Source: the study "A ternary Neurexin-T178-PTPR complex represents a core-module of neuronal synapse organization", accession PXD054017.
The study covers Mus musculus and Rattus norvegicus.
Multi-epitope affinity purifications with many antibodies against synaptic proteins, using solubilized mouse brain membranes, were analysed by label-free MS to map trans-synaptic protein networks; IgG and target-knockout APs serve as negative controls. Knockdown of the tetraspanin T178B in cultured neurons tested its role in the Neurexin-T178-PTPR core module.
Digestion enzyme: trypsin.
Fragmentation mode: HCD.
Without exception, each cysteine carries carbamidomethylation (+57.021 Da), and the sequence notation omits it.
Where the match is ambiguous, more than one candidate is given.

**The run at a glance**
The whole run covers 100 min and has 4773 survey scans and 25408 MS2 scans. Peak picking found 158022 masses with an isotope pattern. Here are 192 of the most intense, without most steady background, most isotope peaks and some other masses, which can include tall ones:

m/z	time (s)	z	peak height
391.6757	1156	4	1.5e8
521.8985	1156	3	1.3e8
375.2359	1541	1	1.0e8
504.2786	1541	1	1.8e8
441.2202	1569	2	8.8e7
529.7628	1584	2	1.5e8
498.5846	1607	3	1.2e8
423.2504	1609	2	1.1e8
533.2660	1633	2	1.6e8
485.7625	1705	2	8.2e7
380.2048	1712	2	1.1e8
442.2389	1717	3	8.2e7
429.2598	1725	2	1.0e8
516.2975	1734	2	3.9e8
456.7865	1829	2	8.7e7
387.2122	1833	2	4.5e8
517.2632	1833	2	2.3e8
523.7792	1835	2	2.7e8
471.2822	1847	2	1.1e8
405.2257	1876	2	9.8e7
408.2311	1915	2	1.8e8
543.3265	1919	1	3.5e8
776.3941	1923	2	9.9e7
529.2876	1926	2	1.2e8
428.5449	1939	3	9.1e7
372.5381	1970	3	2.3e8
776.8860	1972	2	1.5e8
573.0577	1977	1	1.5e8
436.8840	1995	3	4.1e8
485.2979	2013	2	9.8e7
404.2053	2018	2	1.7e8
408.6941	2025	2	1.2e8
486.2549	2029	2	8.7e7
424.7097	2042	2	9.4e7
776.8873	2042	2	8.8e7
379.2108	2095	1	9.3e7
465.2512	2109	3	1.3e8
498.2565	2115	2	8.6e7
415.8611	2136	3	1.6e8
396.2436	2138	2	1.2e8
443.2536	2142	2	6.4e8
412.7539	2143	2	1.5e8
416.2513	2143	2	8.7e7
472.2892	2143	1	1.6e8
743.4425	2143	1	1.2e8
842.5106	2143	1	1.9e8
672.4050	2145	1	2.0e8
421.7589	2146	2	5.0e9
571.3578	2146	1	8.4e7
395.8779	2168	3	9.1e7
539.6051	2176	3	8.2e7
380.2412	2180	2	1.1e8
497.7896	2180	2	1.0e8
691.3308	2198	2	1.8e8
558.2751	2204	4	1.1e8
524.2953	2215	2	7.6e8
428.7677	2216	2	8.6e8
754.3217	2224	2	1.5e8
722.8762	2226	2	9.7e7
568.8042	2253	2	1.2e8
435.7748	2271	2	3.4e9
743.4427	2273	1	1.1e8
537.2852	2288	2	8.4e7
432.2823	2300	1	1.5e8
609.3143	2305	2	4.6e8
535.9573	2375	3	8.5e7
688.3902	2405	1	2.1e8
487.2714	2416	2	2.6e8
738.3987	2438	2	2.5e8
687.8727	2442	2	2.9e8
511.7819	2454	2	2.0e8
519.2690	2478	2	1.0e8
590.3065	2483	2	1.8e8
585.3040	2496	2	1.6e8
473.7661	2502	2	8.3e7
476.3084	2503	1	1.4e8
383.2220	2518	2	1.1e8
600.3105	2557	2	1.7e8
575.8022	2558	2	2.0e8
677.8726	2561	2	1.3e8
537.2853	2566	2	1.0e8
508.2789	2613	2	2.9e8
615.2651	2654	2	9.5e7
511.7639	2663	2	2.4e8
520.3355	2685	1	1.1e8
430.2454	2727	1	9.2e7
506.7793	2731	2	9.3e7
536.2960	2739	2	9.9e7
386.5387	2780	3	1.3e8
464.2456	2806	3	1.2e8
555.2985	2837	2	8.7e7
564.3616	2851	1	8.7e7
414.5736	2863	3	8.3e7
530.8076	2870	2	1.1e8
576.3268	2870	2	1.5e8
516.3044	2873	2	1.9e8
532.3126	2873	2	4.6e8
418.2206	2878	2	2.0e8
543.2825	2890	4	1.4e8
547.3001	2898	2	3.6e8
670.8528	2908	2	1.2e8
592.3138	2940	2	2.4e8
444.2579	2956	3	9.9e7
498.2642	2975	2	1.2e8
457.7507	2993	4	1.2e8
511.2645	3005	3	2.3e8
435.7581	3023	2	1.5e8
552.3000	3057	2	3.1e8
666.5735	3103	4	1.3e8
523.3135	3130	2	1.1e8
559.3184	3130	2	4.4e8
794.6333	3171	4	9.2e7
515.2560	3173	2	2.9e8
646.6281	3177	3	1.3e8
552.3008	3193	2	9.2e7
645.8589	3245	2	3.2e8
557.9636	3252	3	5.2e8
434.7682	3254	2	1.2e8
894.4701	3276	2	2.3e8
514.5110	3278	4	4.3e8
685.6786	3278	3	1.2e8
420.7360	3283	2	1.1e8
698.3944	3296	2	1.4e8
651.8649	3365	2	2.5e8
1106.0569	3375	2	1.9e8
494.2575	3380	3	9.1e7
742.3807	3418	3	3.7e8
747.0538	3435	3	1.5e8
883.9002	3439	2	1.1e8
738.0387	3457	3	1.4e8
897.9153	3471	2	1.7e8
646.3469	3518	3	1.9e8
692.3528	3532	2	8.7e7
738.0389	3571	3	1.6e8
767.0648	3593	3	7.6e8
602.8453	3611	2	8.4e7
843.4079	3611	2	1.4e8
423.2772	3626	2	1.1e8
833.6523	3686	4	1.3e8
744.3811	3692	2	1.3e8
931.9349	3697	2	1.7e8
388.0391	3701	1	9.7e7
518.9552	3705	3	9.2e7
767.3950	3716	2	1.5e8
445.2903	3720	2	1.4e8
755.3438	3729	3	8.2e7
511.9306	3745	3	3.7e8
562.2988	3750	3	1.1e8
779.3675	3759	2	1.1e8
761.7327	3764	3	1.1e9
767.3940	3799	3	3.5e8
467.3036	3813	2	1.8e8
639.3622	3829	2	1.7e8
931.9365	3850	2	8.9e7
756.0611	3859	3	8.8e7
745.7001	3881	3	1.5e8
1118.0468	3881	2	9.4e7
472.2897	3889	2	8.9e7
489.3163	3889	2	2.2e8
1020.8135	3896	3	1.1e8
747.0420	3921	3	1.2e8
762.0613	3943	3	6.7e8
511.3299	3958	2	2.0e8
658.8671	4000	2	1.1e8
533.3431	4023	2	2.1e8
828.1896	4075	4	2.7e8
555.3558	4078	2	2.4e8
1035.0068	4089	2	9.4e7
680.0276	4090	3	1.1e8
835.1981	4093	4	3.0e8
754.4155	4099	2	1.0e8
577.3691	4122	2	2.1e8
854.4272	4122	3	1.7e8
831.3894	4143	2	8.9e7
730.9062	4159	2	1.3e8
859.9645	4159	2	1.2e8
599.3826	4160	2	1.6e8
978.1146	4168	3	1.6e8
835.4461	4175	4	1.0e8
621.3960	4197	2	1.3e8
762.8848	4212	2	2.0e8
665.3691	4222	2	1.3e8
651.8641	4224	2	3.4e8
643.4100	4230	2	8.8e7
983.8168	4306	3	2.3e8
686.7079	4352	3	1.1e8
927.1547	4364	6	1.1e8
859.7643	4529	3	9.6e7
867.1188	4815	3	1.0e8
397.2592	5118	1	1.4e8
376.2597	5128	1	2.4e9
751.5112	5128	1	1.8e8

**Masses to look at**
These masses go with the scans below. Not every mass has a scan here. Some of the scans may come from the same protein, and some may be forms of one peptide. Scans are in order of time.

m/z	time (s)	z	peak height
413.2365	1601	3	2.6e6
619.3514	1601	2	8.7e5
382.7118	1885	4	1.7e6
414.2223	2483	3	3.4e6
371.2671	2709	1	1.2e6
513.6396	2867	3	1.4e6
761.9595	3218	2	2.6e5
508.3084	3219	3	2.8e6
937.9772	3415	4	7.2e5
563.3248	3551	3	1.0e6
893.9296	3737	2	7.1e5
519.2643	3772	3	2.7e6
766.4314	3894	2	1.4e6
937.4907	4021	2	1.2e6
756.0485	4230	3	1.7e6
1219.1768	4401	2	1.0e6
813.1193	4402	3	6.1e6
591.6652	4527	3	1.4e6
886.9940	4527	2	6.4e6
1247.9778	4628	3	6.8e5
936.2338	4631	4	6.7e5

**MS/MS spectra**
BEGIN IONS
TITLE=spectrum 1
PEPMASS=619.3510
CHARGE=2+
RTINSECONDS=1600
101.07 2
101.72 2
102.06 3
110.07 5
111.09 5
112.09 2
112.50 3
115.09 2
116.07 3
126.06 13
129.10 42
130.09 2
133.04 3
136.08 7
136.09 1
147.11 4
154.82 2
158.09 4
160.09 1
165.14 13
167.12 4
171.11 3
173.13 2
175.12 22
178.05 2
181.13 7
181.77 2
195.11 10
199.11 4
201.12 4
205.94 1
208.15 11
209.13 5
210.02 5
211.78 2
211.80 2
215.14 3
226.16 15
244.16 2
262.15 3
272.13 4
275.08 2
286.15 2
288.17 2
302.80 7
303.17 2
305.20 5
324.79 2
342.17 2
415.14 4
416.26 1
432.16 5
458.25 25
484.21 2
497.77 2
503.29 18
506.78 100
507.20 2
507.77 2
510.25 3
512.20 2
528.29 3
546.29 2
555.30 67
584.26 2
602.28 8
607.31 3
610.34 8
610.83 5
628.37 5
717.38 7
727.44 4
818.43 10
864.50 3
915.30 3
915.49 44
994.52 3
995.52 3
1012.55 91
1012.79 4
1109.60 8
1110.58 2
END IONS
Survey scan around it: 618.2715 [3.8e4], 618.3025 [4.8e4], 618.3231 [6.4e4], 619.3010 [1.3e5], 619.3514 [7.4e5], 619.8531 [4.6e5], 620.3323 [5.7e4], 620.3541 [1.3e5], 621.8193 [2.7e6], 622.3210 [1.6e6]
Candidate peptides:
#1 KPPPTVDSLQR	confident, 99%
Protein: Teneurin-1 (Tenm1, Q9WTS4, Mus musculus)
Interpreted peaks: 101.07: imm Q | 112.09: imm R-NH3 | 158.09: y1-NH3 | 167.12: internal PP-CO | 171.11: internal PT-CO | 173.13: internal TV-CO | 175.12: y1 | 195.11: internal PP | 199.11: internal PT | 201.12: internal TV | 208.15: b2-H2O | 209.13: b2-NH3 | 226.16: b2 | 286.15: y2-NH3 | 303.17: y2 | 305.20: b3-H2O | 416.26: y3 | 458.25: y8++ | 497.77: y9-H2O++ | 503.29: y4 | 506.78: y9++ | 510.25: internal PPTVD | 546.29: y10-H2O++ | 555.30: y10++ | 607.31: internal PPPTVD | 610.34: precursor-H2O++ | 610.83: precursor-NH3++ | 717.38: y6 | 818.43: y7 | 915.49: y8 | 995.52: y9-NH3 | 1012.55: y9 | 1109.60: y10

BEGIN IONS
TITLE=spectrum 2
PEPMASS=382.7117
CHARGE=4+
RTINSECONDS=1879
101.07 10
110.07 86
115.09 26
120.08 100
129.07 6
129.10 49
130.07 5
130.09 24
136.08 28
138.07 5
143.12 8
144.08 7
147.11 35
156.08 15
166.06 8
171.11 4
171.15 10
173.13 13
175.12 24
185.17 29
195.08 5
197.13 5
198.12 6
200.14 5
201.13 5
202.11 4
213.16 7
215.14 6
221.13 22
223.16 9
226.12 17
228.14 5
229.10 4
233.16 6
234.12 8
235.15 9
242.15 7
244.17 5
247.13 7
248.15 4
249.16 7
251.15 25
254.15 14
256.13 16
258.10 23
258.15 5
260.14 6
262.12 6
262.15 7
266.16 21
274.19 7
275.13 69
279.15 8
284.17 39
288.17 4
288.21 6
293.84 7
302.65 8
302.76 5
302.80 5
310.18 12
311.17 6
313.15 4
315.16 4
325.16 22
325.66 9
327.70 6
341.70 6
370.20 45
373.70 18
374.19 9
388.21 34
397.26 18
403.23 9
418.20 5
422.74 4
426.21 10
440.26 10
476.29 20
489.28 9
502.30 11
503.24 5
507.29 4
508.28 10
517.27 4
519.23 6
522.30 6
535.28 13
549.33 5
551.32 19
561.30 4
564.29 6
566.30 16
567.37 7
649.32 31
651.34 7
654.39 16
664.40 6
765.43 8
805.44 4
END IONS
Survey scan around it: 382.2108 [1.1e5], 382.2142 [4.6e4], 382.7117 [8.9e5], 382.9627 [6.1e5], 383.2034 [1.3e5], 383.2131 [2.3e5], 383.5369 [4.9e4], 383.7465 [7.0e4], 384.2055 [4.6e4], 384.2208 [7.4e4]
Candidate peptides:
#1 HHIFNPQSGIIHK	confident, 99%
Protein: Teneurin-1 (Tenm1, Q9WTS4, Mus musculus)
Interpreted peaks: 101.07: imm Q | 110.07: imm H | 120.08: imm F | 129.10: y1-H2O | 130.09: y1-NH3 | 138.07: b2++ | 143.12: internal GI-CO | 147.11: y1 | 171.11: internal GI | 198.12: internal PQ-CO | 223.16: internal HI-CO | 226.12: internal PQ | 234.12: internal FN-CO | 247.13: a2 | 251.15: internal HI | 258.15: internal SGI | 262.12: internal FN | 266.16: y2-H2O | 275.13: b2 | 284.17: y2 | 293.84: y8+++ | 313.15: internal PQS | 325.16: b5++ | 327.70: y6++ | 370.20: b3-H2O | 373.70: b6++ | 388.21: b3 | 397.26: y3 | 440.26: y8++ | 517.27: b4-H2O | 535.28: b4 | 566.30: b10++ | 567.37: y5 | 649.32: b5 | 654.39: y6 | 765.43: y7-NH3

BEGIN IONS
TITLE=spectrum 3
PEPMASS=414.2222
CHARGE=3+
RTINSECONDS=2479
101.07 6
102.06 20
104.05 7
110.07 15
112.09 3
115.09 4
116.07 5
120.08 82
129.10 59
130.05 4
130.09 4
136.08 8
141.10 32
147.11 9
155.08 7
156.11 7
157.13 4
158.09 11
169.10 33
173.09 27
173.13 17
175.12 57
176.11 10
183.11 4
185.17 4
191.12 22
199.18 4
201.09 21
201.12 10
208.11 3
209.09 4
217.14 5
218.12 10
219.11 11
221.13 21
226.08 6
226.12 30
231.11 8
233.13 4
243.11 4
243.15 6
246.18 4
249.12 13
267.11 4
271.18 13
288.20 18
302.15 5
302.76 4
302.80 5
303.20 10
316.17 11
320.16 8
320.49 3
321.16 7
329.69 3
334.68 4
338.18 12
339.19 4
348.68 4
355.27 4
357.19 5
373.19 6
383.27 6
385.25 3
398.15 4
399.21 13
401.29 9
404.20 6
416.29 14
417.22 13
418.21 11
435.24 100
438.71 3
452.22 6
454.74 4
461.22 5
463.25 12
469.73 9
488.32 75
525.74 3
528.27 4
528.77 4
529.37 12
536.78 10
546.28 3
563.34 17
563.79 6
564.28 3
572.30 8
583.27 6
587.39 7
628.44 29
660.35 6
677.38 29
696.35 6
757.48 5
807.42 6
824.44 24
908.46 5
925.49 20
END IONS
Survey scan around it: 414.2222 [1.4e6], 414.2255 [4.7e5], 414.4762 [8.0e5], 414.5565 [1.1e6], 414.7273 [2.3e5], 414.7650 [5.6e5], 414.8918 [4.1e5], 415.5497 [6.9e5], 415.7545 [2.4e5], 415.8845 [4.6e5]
Candidate peptides:
#1 PAFTFNKPYR	confident, 99%
Protein: Teneurin-1 (Tenm1, Q9WTS4, Mus musculus)
Interpreted peaks: 112.09: imm R-NH3 | 120.08: imm F | 136.08: imm Y | 141.10: a2 | 158.09: y1-NH3 | 169.10: b2 | 175.12: y1 | 191.12: internal AF-CO | 218.12: y3++ | 219.11: internal AF | 221.13: internal FT-CO | 231.11: internal FT-H2O | 243.15: internal NK | 249.12: internal FT | 302.15: internal AFT-H2O | 316.17: b3 | 320.16: internal AFT | 321.16: y2-NH3 | 338.18: y2 | 339.19: y5++ | 399.21: b4-H2O | 417.22: b4 | 418.21: y3-NH3 | 435.24: y3 | 454.74: y7-NH3++ | 463.25: y7++ | 528.27: y8-NH3++ | 528.77: y8-NH3++ M+1 | 536.78: y8++ | 546.28: b5-H2O | 563.34: y4 | 563.79: y9-NH3++ | 564.28: b5 | 572.30: y9++ | 660.35: y5-NH3 | 677.38: y5 | 807.42: y6-NH3 | 824.44: y6 | 908.46: y7-NH3 | 925.49: y7

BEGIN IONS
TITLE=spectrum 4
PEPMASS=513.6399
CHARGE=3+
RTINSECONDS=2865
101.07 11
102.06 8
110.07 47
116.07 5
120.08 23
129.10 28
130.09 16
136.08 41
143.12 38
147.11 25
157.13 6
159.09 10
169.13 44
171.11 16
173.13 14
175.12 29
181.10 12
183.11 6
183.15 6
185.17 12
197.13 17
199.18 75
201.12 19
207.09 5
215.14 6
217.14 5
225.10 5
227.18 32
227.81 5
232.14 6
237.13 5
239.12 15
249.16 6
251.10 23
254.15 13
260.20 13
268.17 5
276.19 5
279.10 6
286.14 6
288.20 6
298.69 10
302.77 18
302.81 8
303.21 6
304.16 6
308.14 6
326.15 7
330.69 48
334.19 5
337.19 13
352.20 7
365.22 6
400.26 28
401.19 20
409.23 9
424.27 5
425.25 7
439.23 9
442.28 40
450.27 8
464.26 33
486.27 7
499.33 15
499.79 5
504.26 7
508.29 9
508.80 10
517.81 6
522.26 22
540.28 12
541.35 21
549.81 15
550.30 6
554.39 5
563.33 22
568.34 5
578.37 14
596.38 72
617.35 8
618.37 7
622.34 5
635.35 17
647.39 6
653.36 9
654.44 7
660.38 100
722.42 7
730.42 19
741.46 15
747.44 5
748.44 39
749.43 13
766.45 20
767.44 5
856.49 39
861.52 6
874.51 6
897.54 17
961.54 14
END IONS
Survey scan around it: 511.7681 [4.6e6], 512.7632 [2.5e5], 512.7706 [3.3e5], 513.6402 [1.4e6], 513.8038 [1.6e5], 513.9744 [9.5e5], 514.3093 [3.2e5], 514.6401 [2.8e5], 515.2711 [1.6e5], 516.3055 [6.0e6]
Candidate peptides:
#1 ILLTHSTIPVGM[Oxidation]IK	confident, 99%
Protein: Teneurin-1 (Tenm1, Q9WTS4, Mus musculus)
Interpreted peaks: 110.07: imm H | 129.10: y1-H2O | 130.09: y1-NH3 | 147.11: y1 | 199.18: a2 | 227.18: b2 | 254.15: internal PVG | 260.20: y2 | 298.69: y6-CH4SO++ | 308.14: internal THS-H2O | 326.15: internal THS | 330.69: y6++ | 334.19: internal LTH-H2O | 352.20: internal LTH | 400.26: y4-CH4SO | 401.19: internal PVGM[Oxidation] | 439.23: internal LTHS | 464.26: y4 | 499.33: y5-CH4SO | 517.81: y10-CH4SO++ | 549.81: y10++ | 563.33: y5 | 578.37: b5 | 596.38: y6-CH4SO | 647.39: b6-H2O | 660.38: y6 | 748.44: b7-H2O | 766.45: b7 | 856.49: y8-H2O | 861.52: b8-H2O | 874.51: y8 | 897.54: y9-CH4SO | 961.54: y9

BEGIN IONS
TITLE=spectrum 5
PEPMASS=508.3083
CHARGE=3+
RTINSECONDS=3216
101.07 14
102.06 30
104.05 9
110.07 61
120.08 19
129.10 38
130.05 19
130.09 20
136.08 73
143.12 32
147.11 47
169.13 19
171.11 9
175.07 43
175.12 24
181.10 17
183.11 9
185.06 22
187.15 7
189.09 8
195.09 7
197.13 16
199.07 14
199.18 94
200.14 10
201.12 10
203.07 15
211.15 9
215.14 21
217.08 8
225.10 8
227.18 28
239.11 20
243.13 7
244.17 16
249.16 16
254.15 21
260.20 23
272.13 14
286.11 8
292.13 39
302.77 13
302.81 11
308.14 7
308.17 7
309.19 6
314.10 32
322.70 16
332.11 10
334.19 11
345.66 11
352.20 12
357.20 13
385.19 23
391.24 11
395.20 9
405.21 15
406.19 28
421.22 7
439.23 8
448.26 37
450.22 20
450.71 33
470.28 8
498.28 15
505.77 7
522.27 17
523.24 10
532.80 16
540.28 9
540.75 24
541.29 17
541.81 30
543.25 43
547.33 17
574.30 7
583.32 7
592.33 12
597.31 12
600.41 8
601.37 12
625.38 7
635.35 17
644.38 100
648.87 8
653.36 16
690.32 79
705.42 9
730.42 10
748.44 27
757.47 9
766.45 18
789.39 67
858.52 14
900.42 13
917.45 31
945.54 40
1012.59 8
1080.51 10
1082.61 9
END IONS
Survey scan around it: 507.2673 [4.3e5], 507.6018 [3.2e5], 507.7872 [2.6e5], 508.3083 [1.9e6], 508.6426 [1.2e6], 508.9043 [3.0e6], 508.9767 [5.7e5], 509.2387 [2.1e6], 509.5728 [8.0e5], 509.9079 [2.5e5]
Against scan 4, this peptide measures about 15.99 Da lighter. The peaks in common include scan 4's b2, b7, y1 and y2. Moved by the same mass, divided by the ion's charge: that scan's y4 to 448.26, y5 to 547.33, y6 to 644.38, y6++ to 322.70, y8 to 858.52.
Candidate peptides:
#1 ILLTHSTIPVGMIK	confident, 99%
Protein: Teneurin-1 (Tenm1, Q9WTS4, Mus musculus)
Interpreted peaks: 104.05: imm M | 110.07: imm H | 129.10: y1-H2O | 130.09: y1-NH3 | 147.11: y1 | 199.18: a2 | 227.18: b2 | 254.15: internal PVG | 260.20: y2 | 322.70: y6++ | 334.19: internal LTH-H2O | 352.20: internal LTH | 391.24: y3 | 439.23: internal LTHS | 448.26: y4 | 498.28: internal PVGMI | 532.80: y10-H2O++ | 541.81: y10++ | 547.33: y5 | 583.32: y11-H2O++ | 592.33: y11++ | 644.38: y6 | 648.87: y12++ | 705.42: y13++ | 748.44: b7-H2O | 757.47: y7 | 766.45: b7 | 858.52: y8 | 945.54: y9 | 1082.61: y10
Likely interfering peptide: DSELYQVFHACR/3 at m/z 508.90, with 175.12: y1 | 203.07: b2 | 332.11: b3 | 406.19: y3 | 543.25: y4 | 690.32: y5 | 789.39: y6 | 917.45: y7 | 1080.51: y8

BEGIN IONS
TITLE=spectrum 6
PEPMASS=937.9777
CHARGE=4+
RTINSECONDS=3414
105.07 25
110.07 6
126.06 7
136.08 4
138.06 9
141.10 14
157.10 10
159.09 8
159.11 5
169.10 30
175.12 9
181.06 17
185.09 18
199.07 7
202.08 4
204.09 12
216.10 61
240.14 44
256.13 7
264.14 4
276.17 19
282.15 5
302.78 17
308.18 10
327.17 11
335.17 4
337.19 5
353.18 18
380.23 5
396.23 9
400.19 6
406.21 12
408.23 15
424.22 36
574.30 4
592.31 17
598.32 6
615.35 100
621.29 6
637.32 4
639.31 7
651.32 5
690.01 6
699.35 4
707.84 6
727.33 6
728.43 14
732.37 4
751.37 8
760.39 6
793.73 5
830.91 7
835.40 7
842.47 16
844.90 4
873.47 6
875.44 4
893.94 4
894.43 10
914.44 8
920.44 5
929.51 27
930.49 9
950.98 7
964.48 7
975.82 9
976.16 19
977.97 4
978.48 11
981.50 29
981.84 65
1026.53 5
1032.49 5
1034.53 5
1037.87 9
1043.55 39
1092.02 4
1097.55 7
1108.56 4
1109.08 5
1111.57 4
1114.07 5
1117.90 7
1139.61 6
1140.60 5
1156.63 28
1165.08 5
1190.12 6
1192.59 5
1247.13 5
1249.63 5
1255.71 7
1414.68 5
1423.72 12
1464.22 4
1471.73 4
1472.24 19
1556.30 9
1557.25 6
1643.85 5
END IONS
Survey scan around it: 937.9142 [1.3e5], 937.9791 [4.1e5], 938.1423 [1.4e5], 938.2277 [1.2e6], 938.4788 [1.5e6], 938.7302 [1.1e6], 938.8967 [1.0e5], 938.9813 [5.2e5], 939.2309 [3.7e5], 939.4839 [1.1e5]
Candidate peptides:
#1 SQPSPAAPAPPTSTQDSVHLHNSWVLNSNIPLETR	probable, 90%
Protein: Teneurin-1 (Tenm1, Q9WTS4, Mus musculus)
Interpreted peaks: 110.07: imm H | 159.09: imm W | 175.12: y1 | 199.07: b2-NH3 | 216.10: b2 | 240.14: internal PAA | 256.13: internal SPA | 264.14: internal PSP-H2O | 276.17: y2 | 282.15: internal PSP | 308.18: y5++ | 327.17: internal SPAA | 337.19: internal PAAP | 353.18: internal PSPA | 400.19: b4 | 408.23: internal PAAPA | 424.22: internal PSPAA | 598.32: y5-NH3 | 615.35: y5 | 621.29: b7-H2O | 639.31: b7 | 728.43: y6 | 842.47: y7 | 920.44: b19-NH3++ | 929.51: y8 | 981.50: y26+++ | 981.84: y26+++ M+1 | 1026.53: y9-NH3 | 1043.55: y9 | 1139.61: y10-NH3 | 1156.63: y10 | 1255.71: y11 | 1414.68: y25-NH3++ | 1471.73: y26++

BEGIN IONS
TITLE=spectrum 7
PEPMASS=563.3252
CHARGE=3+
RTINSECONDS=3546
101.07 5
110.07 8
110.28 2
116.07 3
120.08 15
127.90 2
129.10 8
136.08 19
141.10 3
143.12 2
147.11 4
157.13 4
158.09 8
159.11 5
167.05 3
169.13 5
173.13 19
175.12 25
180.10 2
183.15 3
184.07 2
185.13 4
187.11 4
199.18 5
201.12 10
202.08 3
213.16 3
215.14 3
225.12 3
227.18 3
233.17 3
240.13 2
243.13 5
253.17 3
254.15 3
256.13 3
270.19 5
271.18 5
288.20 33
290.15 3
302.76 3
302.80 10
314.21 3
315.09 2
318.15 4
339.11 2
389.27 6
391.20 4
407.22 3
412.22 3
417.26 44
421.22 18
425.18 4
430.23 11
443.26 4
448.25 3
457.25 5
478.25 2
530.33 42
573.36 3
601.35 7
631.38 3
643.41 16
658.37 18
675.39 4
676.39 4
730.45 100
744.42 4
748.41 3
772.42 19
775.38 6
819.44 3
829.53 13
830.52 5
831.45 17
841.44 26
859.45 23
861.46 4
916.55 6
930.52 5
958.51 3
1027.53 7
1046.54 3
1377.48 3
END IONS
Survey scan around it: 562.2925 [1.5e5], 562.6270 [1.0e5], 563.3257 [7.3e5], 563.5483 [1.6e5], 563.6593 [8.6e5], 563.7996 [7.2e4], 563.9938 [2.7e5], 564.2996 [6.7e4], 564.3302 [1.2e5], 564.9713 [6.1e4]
Candidate peptides:
#1 RIFPSGNSVSILELR	confident, 99%
Protein: Teneurin-1 (Tenm1, Q9WTS4, Mus musculus)
Interpreted peaks: 120.08: imm F | 158.09: y1-NH3 | 159.11: internal SV-CO | 173.13: internal SI-CO | 175.12: y1 | 184.07: internal NS-H2O | 187.11: internal SV | 199.18: internal IL-CO | 201.12: internal SI | 202.08: internal NS | 215.14: internal LE-CO | 225.12: internal LE-H2O | 227.18: internal IL | 243.13: internal LE | 253.17: b2-NH3 | 270.19: b2 | 271.18: y2-NH3 | 288.20: y2 | 314.21: internal SIL | 389.27: a3 | 417.26: b3 | 421.22: b8-H2O++ | 430.23: b8++ | 530.33: y4 | 573.36: a5 | 601.35: b5 | 643.41: y5 | 658.37: b6 | 730.45: y6 | 744.42: a7 | 772.42: b7 | 831.45: a8 | 841.44: b8-H2O | 859.45: b8 | 916.55: y8 | 930.52: a9 | 958.51: b9 | 1027.53: b10-H2O

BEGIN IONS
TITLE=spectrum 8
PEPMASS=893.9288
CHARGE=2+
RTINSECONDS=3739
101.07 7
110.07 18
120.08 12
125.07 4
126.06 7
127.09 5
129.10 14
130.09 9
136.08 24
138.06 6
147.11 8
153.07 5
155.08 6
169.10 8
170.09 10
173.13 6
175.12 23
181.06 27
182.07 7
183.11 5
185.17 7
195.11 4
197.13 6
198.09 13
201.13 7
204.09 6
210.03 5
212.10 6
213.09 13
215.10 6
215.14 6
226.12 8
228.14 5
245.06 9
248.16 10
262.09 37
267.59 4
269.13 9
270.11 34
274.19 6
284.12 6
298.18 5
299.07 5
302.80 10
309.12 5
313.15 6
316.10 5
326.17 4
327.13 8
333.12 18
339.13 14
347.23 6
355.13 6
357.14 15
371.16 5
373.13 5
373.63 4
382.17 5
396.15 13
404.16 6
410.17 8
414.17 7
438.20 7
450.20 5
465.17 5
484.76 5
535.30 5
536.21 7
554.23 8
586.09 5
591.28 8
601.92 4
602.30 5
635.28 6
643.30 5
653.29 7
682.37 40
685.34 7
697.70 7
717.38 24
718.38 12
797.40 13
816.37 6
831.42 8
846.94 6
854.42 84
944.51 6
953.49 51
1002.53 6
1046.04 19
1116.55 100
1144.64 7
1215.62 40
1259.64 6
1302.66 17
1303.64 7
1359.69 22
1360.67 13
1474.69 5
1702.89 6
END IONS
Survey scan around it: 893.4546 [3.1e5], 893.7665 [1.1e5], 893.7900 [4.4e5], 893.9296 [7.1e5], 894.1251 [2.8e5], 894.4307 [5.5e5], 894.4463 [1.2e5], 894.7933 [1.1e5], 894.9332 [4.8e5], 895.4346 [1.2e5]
Candidate peptides:
#1 ASGPDGSVYVGDFNFVR	confident, 99%
Protein: Teneurin-1 (Tenm1, Q9WTS4, Mus musculus)
Interpreted peaks: 120.08: imm F | 127.09: internal GP-CO | 136.08: imm Y | 155.08: internal GP | 175.12: y1 | 198.09: b3-H2O | 213.09: internal PD | 270.11: internal GPD | 274.19: y2 | 313.15: b4 | 327.13: internal GPDG | 357.14: internal SGPD | 410.17: b5-H2O | 535.30: y4 | 554.23: b7-H2O | 653.29: b8-H2O | 682.37: y5 | 797.40: y6 | 854.42: y7 | 953.49: y8 | 1116.55: y9 | 1215.62: y10 | 1302.66: y11 | 1359.69: y12 | 1474.69: y13

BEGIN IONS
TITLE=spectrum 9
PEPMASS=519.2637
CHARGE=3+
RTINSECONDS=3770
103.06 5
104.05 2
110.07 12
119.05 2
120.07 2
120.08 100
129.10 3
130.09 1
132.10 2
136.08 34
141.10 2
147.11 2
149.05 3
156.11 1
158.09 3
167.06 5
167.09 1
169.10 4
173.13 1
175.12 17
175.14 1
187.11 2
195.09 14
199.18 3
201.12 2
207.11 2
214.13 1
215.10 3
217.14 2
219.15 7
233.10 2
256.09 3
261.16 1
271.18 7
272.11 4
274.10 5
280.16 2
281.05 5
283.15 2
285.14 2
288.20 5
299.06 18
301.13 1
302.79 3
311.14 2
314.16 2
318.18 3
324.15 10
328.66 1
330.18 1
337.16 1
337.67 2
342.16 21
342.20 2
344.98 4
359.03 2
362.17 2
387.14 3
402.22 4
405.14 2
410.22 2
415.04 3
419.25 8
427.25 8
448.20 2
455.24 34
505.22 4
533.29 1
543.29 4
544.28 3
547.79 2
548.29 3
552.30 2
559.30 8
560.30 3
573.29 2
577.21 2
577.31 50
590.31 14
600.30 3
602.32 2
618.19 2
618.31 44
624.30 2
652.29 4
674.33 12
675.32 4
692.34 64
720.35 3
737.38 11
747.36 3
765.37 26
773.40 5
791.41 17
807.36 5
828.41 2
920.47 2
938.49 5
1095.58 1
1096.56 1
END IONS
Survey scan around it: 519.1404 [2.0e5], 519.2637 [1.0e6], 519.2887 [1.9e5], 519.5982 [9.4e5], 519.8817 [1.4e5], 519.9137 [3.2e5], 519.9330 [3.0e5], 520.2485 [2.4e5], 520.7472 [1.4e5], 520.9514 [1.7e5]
Candidate peptides:
#1 HGFIYFVDGTMIR	confident, 99%
Protein: Teneurin-1 (Tenm1, Q9WTS4, Mus musculus)
Interpreted peaks: 104.05: imm M | 110.07: imm H | 120.08: imm F | 136.08: imm Y | 158.09: y1-NH3 | 167.09: a2 | 175.12: y1 | 187.11: internal VD-CO | 195.09: b2 | 215.10: internal VD | 233.10: internal TM | 256.09: internal DGT-H2O | 261.16: internal FI | 271.18: y2-NH3 | 274.10: internal DGT | 280.16: y5-H2O++ | 283.15: internal YF-CO | 288.20: y2 | 311.14: internal YF | 314.16: a3 | 318.18: internal GFI | 324.15: b3-H2O | 337.67: y6-H2O++ | 342.16: b3 | 362.17: internal FVD | 402.22: y3-NH3 | 405.14: internal DGTM | 419.25: y3 | 427.25: a4 | 455.24: b4 | 559.30: y5-H2O | 577.31: y5 | 590.31: a5 | 618.31: b5 | 674.33: y6-H2O | 692.34: y6 | 737.38: a6 | 747.36: b6-H2O | 765.37: b6 | 773.40: y7-H2O | 791.41: y7 | 920.47: y8-H2O | 938.49: y8

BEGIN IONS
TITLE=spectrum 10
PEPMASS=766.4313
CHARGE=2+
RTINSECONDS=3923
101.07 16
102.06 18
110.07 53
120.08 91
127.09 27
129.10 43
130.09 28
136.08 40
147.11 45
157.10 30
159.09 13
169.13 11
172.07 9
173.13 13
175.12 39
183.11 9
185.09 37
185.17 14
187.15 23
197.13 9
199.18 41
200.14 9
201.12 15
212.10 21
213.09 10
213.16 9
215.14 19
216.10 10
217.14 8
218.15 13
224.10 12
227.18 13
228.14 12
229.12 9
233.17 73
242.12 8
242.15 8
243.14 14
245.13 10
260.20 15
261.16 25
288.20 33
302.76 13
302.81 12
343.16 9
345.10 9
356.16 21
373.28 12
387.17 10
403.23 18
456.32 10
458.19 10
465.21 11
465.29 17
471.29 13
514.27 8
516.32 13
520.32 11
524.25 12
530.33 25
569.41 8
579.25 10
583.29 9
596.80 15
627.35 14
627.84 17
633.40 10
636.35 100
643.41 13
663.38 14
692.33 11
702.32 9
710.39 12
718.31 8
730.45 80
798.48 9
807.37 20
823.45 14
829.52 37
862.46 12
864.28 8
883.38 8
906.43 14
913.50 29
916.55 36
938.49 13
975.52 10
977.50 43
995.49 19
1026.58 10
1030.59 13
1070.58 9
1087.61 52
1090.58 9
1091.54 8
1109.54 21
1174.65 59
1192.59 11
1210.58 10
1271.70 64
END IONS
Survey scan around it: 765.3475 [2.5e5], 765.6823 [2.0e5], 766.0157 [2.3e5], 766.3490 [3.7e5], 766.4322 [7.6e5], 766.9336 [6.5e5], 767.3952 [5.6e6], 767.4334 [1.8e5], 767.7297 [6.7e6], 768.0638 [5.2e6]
Against scan 7, the neutral mass is about 156.11 Da lighter. The peaks in common include scan 7's y1, y2, y4, y5, y6 and y8. Moved by the same mass: scan 7's b3 to 261.16 (b2 here).
Candidate peptides:
#1 IFPSGNSVSILELR	confident, 99%
Protein: Teneurin-1 (Tenm1, Q9WTS4, Mus musculus)
Interpreted peaks: 102.06: imm E | 120.08: imm F | 175.12: y1 | 224.10: internal PSG-H2O | 233.17: a2 | 242.12: internal PSG | 261.16: b2 | 288.20: y2 | 356.16: internal PSGN | 530.33: y4 | 627.35: y12-H2O++ | 627.84: y12-NH3++ | 636.35: y12++ | 643.41: y5 | 730.45: y6 | 829.52: y7 | 916.55: y8 | 1030.59: y9 | 1070.58: y10-NH3 | 1087.61: y10 | 1174.65: y11 | 1271.70: y12

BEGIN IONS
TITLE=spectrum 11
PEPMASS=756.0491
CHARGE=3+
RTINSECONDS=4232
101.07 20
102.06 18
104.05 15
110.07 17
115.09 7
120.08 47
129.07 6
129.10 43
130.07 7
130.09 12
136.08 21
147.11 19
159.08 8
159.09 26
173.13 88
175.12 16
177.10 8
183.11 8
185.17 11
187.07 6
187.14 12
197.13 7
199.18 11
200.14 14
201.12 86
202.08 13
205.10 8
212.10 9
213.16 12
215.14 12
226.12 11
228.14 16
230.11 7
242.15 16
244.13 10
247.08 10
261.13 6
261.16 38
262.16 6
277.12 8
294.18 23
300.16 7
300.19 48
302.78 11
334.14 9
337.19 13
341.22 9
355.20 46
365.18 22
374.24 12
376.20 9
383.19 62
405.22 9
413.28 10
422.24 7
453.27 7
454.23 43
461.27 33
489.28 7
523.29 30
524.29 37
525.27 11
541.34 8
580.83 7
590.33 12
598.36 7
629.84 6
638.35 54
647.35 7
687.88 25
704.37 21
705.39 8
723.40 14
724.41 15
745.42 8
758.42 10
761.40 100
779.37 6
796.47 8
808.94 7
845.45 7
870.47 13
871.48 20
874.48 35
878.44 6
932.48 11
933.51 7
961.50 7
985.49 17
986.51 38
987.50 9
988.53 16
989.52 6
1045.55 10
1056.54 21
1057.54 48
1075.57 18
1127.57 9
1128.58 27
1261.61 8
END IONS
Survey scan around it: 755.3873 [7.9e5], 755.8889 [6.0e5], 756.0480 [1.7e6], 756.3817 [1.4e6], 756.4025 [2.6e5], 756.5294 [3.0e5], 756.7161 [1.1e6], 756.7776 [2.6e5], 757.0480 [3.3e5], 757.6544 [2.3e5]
Candidate peptides:
#1 TVVLQGFEMDASNLGGWSLNK	confident, 99%
Protein: Teneurin-1 (Tenm1, Q9WTS4, Mus musculus)
Interpreted peaks: 101.07: imm Q | 102.06: imm E | 104.05: imm M | 120.08: imm F | 129.10: y1-H2O | 130.09: y1-NH3 | 147.11: y1 | 159.08: internal AS | 159.09: imm W | 173.13: a2 | 177.10: internal GF-CO | 183.11: b2-H2O | 185.17: internal VL-CO | 187.07: internal DA | 200.14: internal NL-CO | 201.12: b2 | 202.08: internal SN | 205.10: internal GF | 213.16: internal VL | 228.14: internal NL | 242.15: internal LQ | 244.13: y2-NH3 | 247.08: internal MD | 261.16: y2 | 277.12: internal FE | 300.19: b3 | 334.14: internal GFE | 341.22: internal VLQ | 374.24: y3 | 413.28: b4 | 461.27: y4 | 541.34: b5 | 598.36: b6 | 647.35: y5 | 704.37: y6 | 745.42: b7 | 761.40: y7 | 874.48: b8 | 987.50: b9-H2O | 988.53: y9 | 1057.54: y10-H2O | 1075.57: y10 | 1128.58: y11-H2O | 1261.61: y12

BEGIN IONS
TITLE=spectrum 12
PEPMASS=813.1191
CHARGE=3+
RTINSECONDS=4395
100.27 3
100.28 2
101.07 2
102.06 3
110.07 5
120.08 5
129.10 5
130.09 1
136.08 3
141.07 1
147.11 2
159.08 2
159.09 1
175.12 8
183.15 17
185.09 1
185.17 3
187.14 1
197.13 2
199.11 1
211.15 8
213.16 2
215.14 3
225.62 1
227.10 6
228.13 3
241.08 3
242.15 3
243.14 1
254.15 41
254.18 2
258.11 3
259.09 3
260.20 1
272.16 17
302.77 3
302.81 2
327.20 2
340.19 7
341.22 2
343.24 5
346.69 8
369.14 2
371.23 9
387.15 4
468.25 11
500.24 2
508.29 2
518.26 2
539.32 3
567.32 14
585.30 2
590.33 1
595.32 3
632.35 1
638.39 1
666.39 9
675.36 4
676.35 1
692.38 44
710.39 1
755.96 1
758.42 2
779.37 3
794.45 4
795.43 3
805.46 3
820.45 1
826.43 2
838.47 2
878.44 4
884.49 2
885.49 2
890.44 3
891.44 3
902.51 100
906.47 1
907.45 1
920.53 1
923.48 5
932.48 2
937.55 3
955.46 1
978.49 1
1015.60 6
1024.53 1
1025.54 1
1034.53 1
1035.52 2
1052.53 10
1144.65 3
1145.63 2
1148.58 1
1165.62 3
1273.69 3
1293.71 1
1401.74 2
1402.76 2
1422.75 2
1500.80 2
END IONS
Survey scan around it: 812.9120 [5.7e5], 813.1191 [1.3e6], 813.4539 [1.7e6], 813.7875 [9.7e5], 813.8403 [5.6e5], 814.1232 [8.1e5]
Candidate peptides:
#1 GTIVPELQVVQEEIPIPSSFVR	confident, 99%
Protein: Teneurin-1 (Tenm1, Q9WTS4, Mus musculus)
Interpreted peaks: 101.07: imm Q | 102.06: imm E | 120.08: imm F | 141.07: b2-H2O | 159.08: b2 | 175.12: y1 | 183.15: internal IP-CO | 185.09: internal PS | 185.17: internal IV-CO | 187.14: internal TI-CO | 197.13: internal VP | 199.11: internal PE-CO | 211.15: internal IP | 213.16: internal IV | 215.14: internal TI | 227.10: internal PE | 228.13: internal QV | 241.08: internal EE-H2O | 242.15: internal LQ | 243.14: internal EL | 254.15: b3-H2O | 258.11: internal QE | 259.09: internal EE | 272.16: b3 | 327.20: internal QVV | 340.19: internal PEL | 341.22: internal LQV | 343.24: a4 | 346.69: y6++ | 369.14: internal QEE-H2O | 371.23: b4 | 387.15: internal QEE | 468.25: internal PELQ | 500.24: internal QEEI | 508.29: y4 | 518.26: internal PSSFV | 567.32: internal PELQV | 595.32: y5 | 666.39: internal PELQVV | 675.36: y6-NH3 | 692.38: y6 | 805.46: y7 | 820.45: b8-H2O | 838.47: b8 | 884.49: y8-H2O | 885.49: y8-NH3 | 902.51: y8 | 920.53: b9-NH3 | 937.55: b9 | 1015.60: y9 | 1025.54: y18-NH3++ | 1144.65: y10 | 1273.69: y11 | 1293.71: b12 | 1401.74: y12 | 1402.76: y12 M+1 | 1422.75: b13 | 1500.80: y13

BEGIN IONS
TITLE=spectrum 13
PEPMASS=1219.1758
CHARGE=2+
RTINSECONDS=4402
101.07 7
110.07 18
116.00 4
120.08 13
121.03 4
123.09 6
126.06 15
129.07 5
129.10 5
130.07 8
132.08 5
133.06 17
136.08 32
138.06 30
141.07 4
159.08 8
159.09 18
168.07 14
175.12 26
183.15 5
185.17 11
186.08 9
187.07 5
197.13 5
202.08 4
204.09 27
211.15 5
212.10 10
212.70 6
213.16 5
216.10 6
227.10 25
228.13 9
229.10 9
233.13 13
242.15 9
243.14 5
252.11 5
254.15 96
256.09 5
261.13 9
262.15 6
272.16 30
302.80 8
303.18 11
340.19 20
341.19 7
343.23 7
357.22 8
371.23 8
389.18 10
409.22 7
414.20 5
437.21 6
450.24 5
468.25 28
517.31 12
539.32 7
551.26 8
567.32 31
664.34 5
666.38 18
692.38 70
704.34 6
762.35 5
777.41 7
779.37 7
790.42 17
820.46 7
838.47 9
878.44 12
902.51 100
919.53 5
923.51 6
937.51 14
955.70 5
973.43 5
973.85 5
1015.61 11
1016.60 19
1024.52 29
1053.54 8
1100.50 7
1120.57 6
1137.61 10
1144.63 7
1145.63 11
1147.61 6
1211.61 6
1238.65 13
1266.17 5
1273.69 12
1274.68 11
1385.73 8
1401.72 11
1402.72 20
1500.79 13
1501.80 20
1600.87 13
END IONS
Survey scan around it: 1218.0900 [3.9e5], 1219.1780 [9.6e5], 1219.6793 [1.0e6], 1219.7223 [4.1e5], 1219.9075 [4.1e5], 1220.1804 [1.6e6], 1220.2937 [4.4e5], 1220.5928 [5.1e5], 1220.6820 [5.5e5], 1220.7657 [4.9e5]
The same neutral mass as scan 12, at another charge and at about the same time. The peaks in common include that scan's y1, y6, y8, y9, y10, y11, y12 and y13.
Candidate peptides:
#1 GTIVPELQVVQEEIPIPSSFVR	confident, 99%
Protein: Teneurin-1 (Tenm1, Q9WTS4, Mus musculus)
Interpreted peaks: 101.07: imm Q | 120.08: imm F | 141.07: b2-H2O | 159.08: b2 | 175.12: y1 | 254.15: b3-H2O | 272.16: b3 | 340.19: internal PEL | 343.23: a4 | 371.23: b4 | 468.25: internal PELQ | 567.32: internal PELQV | 666.38: internal PELQVV | 692.38: y6 | 820.46: b8-H2O | 838.47: b8 | 902.51: y8 | 919.53: b9-H2O | 1015.61: y9 | 1144.63: y10 | 1147.61: b11-NH3 | 1273.69: y11 | 1401.72: y12 | 1500.79: y13

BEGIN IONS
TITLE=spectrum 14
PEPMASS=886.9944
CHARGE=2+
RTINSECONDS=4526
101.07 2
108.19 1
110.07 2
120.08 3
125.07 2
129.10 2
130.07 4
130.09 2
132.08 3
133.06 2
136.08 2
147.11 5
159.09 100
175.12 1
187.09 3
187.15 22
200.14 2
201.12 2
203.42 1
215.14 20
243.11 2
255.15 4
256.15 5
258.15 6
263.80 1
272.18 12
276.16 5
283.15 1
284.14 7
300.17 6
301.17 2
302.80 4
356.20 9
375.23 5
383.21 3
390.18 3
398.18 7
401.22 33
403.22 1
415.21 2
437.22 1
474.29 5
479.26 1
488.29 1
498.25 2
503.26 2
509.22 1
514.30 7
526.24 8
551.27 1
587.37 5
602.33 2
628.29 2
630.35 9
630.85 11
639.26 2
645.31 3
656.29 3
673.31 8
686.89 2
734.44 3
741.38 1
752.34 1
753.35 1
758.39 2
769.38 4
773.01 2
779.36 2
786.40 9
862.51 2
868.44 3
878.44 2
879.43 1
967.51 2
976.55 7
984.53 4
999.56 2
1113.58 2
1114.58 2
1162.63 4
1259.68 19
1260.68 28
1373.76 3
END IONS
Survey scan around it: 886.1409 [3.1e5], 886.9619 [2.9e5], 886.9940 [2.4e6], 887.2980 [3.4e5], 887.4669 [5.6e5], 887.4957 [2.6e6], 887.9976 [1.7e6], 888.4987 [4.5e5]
Candidate peptides:
#1 TLWLPWNQFIVVEK	confident, 99%
Protein: Teneurin-1 (Tenm1, Q9WTS4, Mus musculus)
Interpreted peaks: 101.07: imm Q | 120.08: imm F | 129.10: y1-H2O | 130.09: y1-NH3 | 147.11: y1 | 159.09: imm W | 187.15: a2 | 215.14: b2 | 243.11: internal NQ | 258.15: y2-H2O | 272.18: internal LW-CO | 276.16: y2 | 300.17: internal LW | 375.23: y3 | 383.21: b3-H2O | 390.18: internal NQF | 398.18: internal PWN | 401.22: b3 | 474.29: y4 | 503.26: internal NQFI | 514.30: b4 | 526.24: internal PWNQ | 587.37: y5 | 630.35: y10++ | 630.85: y10++ M+1 | 673.31: internal PWNQF | 686.89: y11++ | 734.44: y6 | 786.40: internal PWNQFI | 862.51: y7 | 976.55: y8 | 1162.63: y9 | 1259.68: y10 | 1260.68: y10 M+1

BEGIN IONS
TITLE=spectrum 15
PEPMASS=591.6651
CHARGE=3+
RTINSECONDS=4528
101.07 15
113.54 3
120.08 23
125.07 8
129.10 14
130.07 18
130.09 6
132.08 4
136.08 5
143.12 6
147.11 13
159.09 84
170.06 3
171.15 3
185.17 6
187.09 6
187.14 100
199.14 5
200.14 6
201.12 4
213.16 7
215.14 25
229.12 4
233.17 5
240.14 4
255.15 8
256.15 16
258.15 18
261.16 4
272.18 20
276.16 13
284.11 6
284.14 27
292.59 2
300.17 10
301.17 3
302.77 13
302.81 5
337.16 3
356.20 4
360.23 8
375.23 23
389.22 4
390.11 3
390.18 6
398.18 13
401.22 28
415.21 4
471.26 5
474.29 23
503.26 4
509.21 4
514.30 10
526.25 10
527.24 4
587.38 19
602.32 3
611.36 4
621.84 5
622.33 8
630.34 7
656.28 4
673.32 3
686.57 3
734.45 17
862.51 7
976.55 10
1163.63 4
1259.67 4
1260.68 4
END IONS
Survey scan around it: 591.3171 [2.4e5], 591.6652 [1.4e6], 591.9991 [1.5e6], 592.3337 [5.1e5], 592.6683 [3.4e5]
Same neutral mass as scan 14, at another charge and at about the same time. The peaks in common include scan 14's y3, y4, y5, y6, y7, y8, y10 and y10++.
Candidate peptides:
#1 TLWLPWNQFIVVEK	confident, 99%
Protein: Teneurin-1 (Tenm1, Q9WTS4, Mus musculus)
Interpreted peaks: 101.07: imm Q | 120.08: imm F | 129.10: y1-H2O | 130.07: y2-NH3++ | 130.09: y1-NH3 | 147.11: y1 | 159.09: imm W | 171.15: internal VV-CO | 185.17: internal IV-CO | 187.14: a2 | 199.14: internal VV | 201.12: internal VE-CO | 213.16: internal IV | 215.14: b2 | 229.12: internal VE | 233.17: internal FI-CO | 256.15: internal PW-CO | 258.15: y2-H2O | 261.16: internal FI | 272.18: internal LW-CO | 276.16: y2 | 284.14: internal PW | 300.17: internal LW | 360.23: internal FIV | 375.23: y3 | 389.22: internal QFI | 390.18: internal NQF | 398.18: internal PWN | 401.22: b3 | 474.29: y4 | 503.26: internal NQFI | 514.30: b4 | 587.38: y5 | 611.36: b5 | 621.84: y10-NH3++ | 622.33: y10-NH3++ M+1 | 630.34: y10++ | 734.45: y6 | 862.51: y7 | 976.55: y8 | 1259.67: y10 | 1260.68: y10 M+1

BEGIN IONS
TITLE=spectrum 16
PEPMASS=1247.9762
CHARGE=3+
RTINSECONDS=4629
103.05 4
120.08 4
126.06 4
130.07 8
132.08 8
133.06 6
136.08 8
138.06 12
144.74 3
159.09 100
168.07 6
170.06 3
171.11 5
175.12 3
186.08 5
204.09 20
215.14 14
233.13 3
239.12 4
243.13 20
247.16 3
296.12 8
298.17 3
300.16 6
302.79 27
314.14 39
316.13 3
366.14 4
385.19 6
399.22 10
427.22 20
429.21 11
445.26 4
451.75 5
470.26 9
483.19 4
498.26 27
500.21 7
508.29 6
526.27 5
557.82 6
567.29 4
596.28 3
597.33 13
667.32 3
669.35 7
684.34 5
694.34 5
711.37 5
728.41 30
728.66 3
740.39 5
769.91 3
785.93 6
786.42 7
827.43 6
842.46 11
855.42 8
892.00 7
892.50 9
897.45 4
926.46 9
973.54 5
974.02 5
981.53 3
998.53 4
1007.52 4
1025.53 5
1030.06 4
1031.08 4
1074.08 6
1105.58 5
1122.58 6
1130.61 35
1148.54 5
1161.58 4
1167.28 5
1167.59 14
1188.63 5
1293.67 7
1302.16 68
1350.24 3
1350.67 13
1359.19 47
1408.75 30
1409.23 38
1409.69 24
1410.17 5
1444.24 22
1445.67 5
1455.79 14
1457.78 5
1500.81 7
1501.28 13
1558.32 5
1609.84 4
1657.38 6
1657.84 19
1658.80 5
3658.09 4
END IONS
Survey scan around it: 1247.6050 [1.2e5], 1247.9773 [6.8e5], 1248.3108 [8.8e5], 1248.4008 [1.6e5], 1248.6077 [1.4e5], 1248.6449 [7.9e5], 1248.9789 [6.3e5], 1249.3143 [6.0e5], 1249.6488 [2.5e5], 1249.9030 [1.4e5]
Candidate peptides:
#1 LEWPTDLAVNPMDNSLYVLDNNIVLQISENRR	confident, 99%
Protein: Teneurin-1 (Tenm1, Q9WTS4, Mus musculus)
Interpreted peaks: 136.08: imm Y | 159.09: imm W | 171.11: internal AV | 175.12: y1 | 215.14: a2 | 243.13: b2 | 296.12: internal PTD-H2O | 300.16: internal DLA | 314.14: internal PTD | 316.13: internal EW | 385.19: internal WPT | 399.22: internal DLAV | 427.22: internal PTDL | 429.21: b3 | 445.26: y3 | 451.75: y7++ | 498.26: internal PTDLA | 500.21: internal WPTD | 508.29: y8++ | 526.27: b4 | 557.82: y9++ | 597.33: internal PTDLAV | 728.41: y12++ | 785.93: y13++ | 827.43: a7 | 842.46: y14++ | 855.42: b7 | 892.00: y15++ | 892.50: y15++ M+1 | 926.46: b8 | 973.54: y16++ | 998.53: y8-NH3 | 1007.52: b9-H2O | 1025.53: b9 | 1030.06: y17++ | 1130.61: y19++ | 1293.67: y22-NH3++ | 1302.16: y22++ | 1350.67: y23-NH3++ | 1359.19: y23++ | 1444.24: y25++ | 1455.79: y12 | 1500.81: y26++ | 1558.32: y27++ | 1657.38: y29++

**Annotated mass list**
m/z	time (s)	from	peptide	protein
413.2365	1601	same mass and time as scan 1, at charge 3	KPPPTVDSLQR	Tenm1
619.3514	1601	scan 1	KPPPTVDSLQR	Tenm1
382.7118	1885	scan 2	HHIFNPQSGIIHK	Tenm1
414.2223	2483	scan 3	PAFTFNKPYR	Tenm1
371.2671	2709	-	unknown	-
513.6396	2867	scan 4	ILLTHSTIPVGM[Oxidation]IK	Tenm1
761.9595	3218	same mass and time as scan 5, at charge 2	ILLTHSTIPVGMIK	Tenm1
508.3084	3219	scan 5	ILLTHSTIPVGMIK	Tenm1
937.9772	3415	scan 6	SQPSPAAPAPPTSTQDSVHLHNSWVLNSNIPLETR	Tenm1
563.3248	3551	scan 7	RIFPSGNSVSILELR	Tenm1
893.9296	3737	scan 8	ASGPDGSVYVGDFNFVR	Tenm1
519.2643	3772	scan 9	HGFIYFVDGTMIR	Tenm1
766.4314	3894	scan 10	IFPSGNSVSILELR	Tenm1
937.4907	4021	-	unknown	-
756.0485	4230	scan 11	TVVLQGFEMDASNLGGWSLNK	Tenm1
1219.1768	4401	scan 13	GTIVPELQVVQEEIPIPSSFVR	Tenm1
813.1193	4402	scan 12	GTIVPELQVVQEEIPIPSSFVR	Tenm1
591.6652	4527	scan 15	TLWLPWNQFIVVEK	Tenm1
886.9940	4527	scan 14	TLWLPWNQFIVVEK	Tenm1
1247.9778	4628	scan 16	LEWPTDLAVNPMDNSLYVLDNNIVLQISENRR	Tenm1
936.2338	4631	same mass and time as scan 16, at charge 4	LEWPTDLAVNPMDNSLYVLDNNIVLQISENRR	Tenm1

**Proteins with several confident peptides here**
- Scans 1, 2, 3, 4, 5, 6, 7, 8, 9, 10, 11, 12, 13, 14, 15 and 16: 13 peptides of Teneurin-1 (Tenm1, Q9WTS4, Mus musculus). These scans cover residues 208-218, 225-259, 303-312, 949-962, 1003-1024, 1041-1054, 1119-1152, 1200-1231, 1322-1334 and 1370-1401 of its 2731 residues.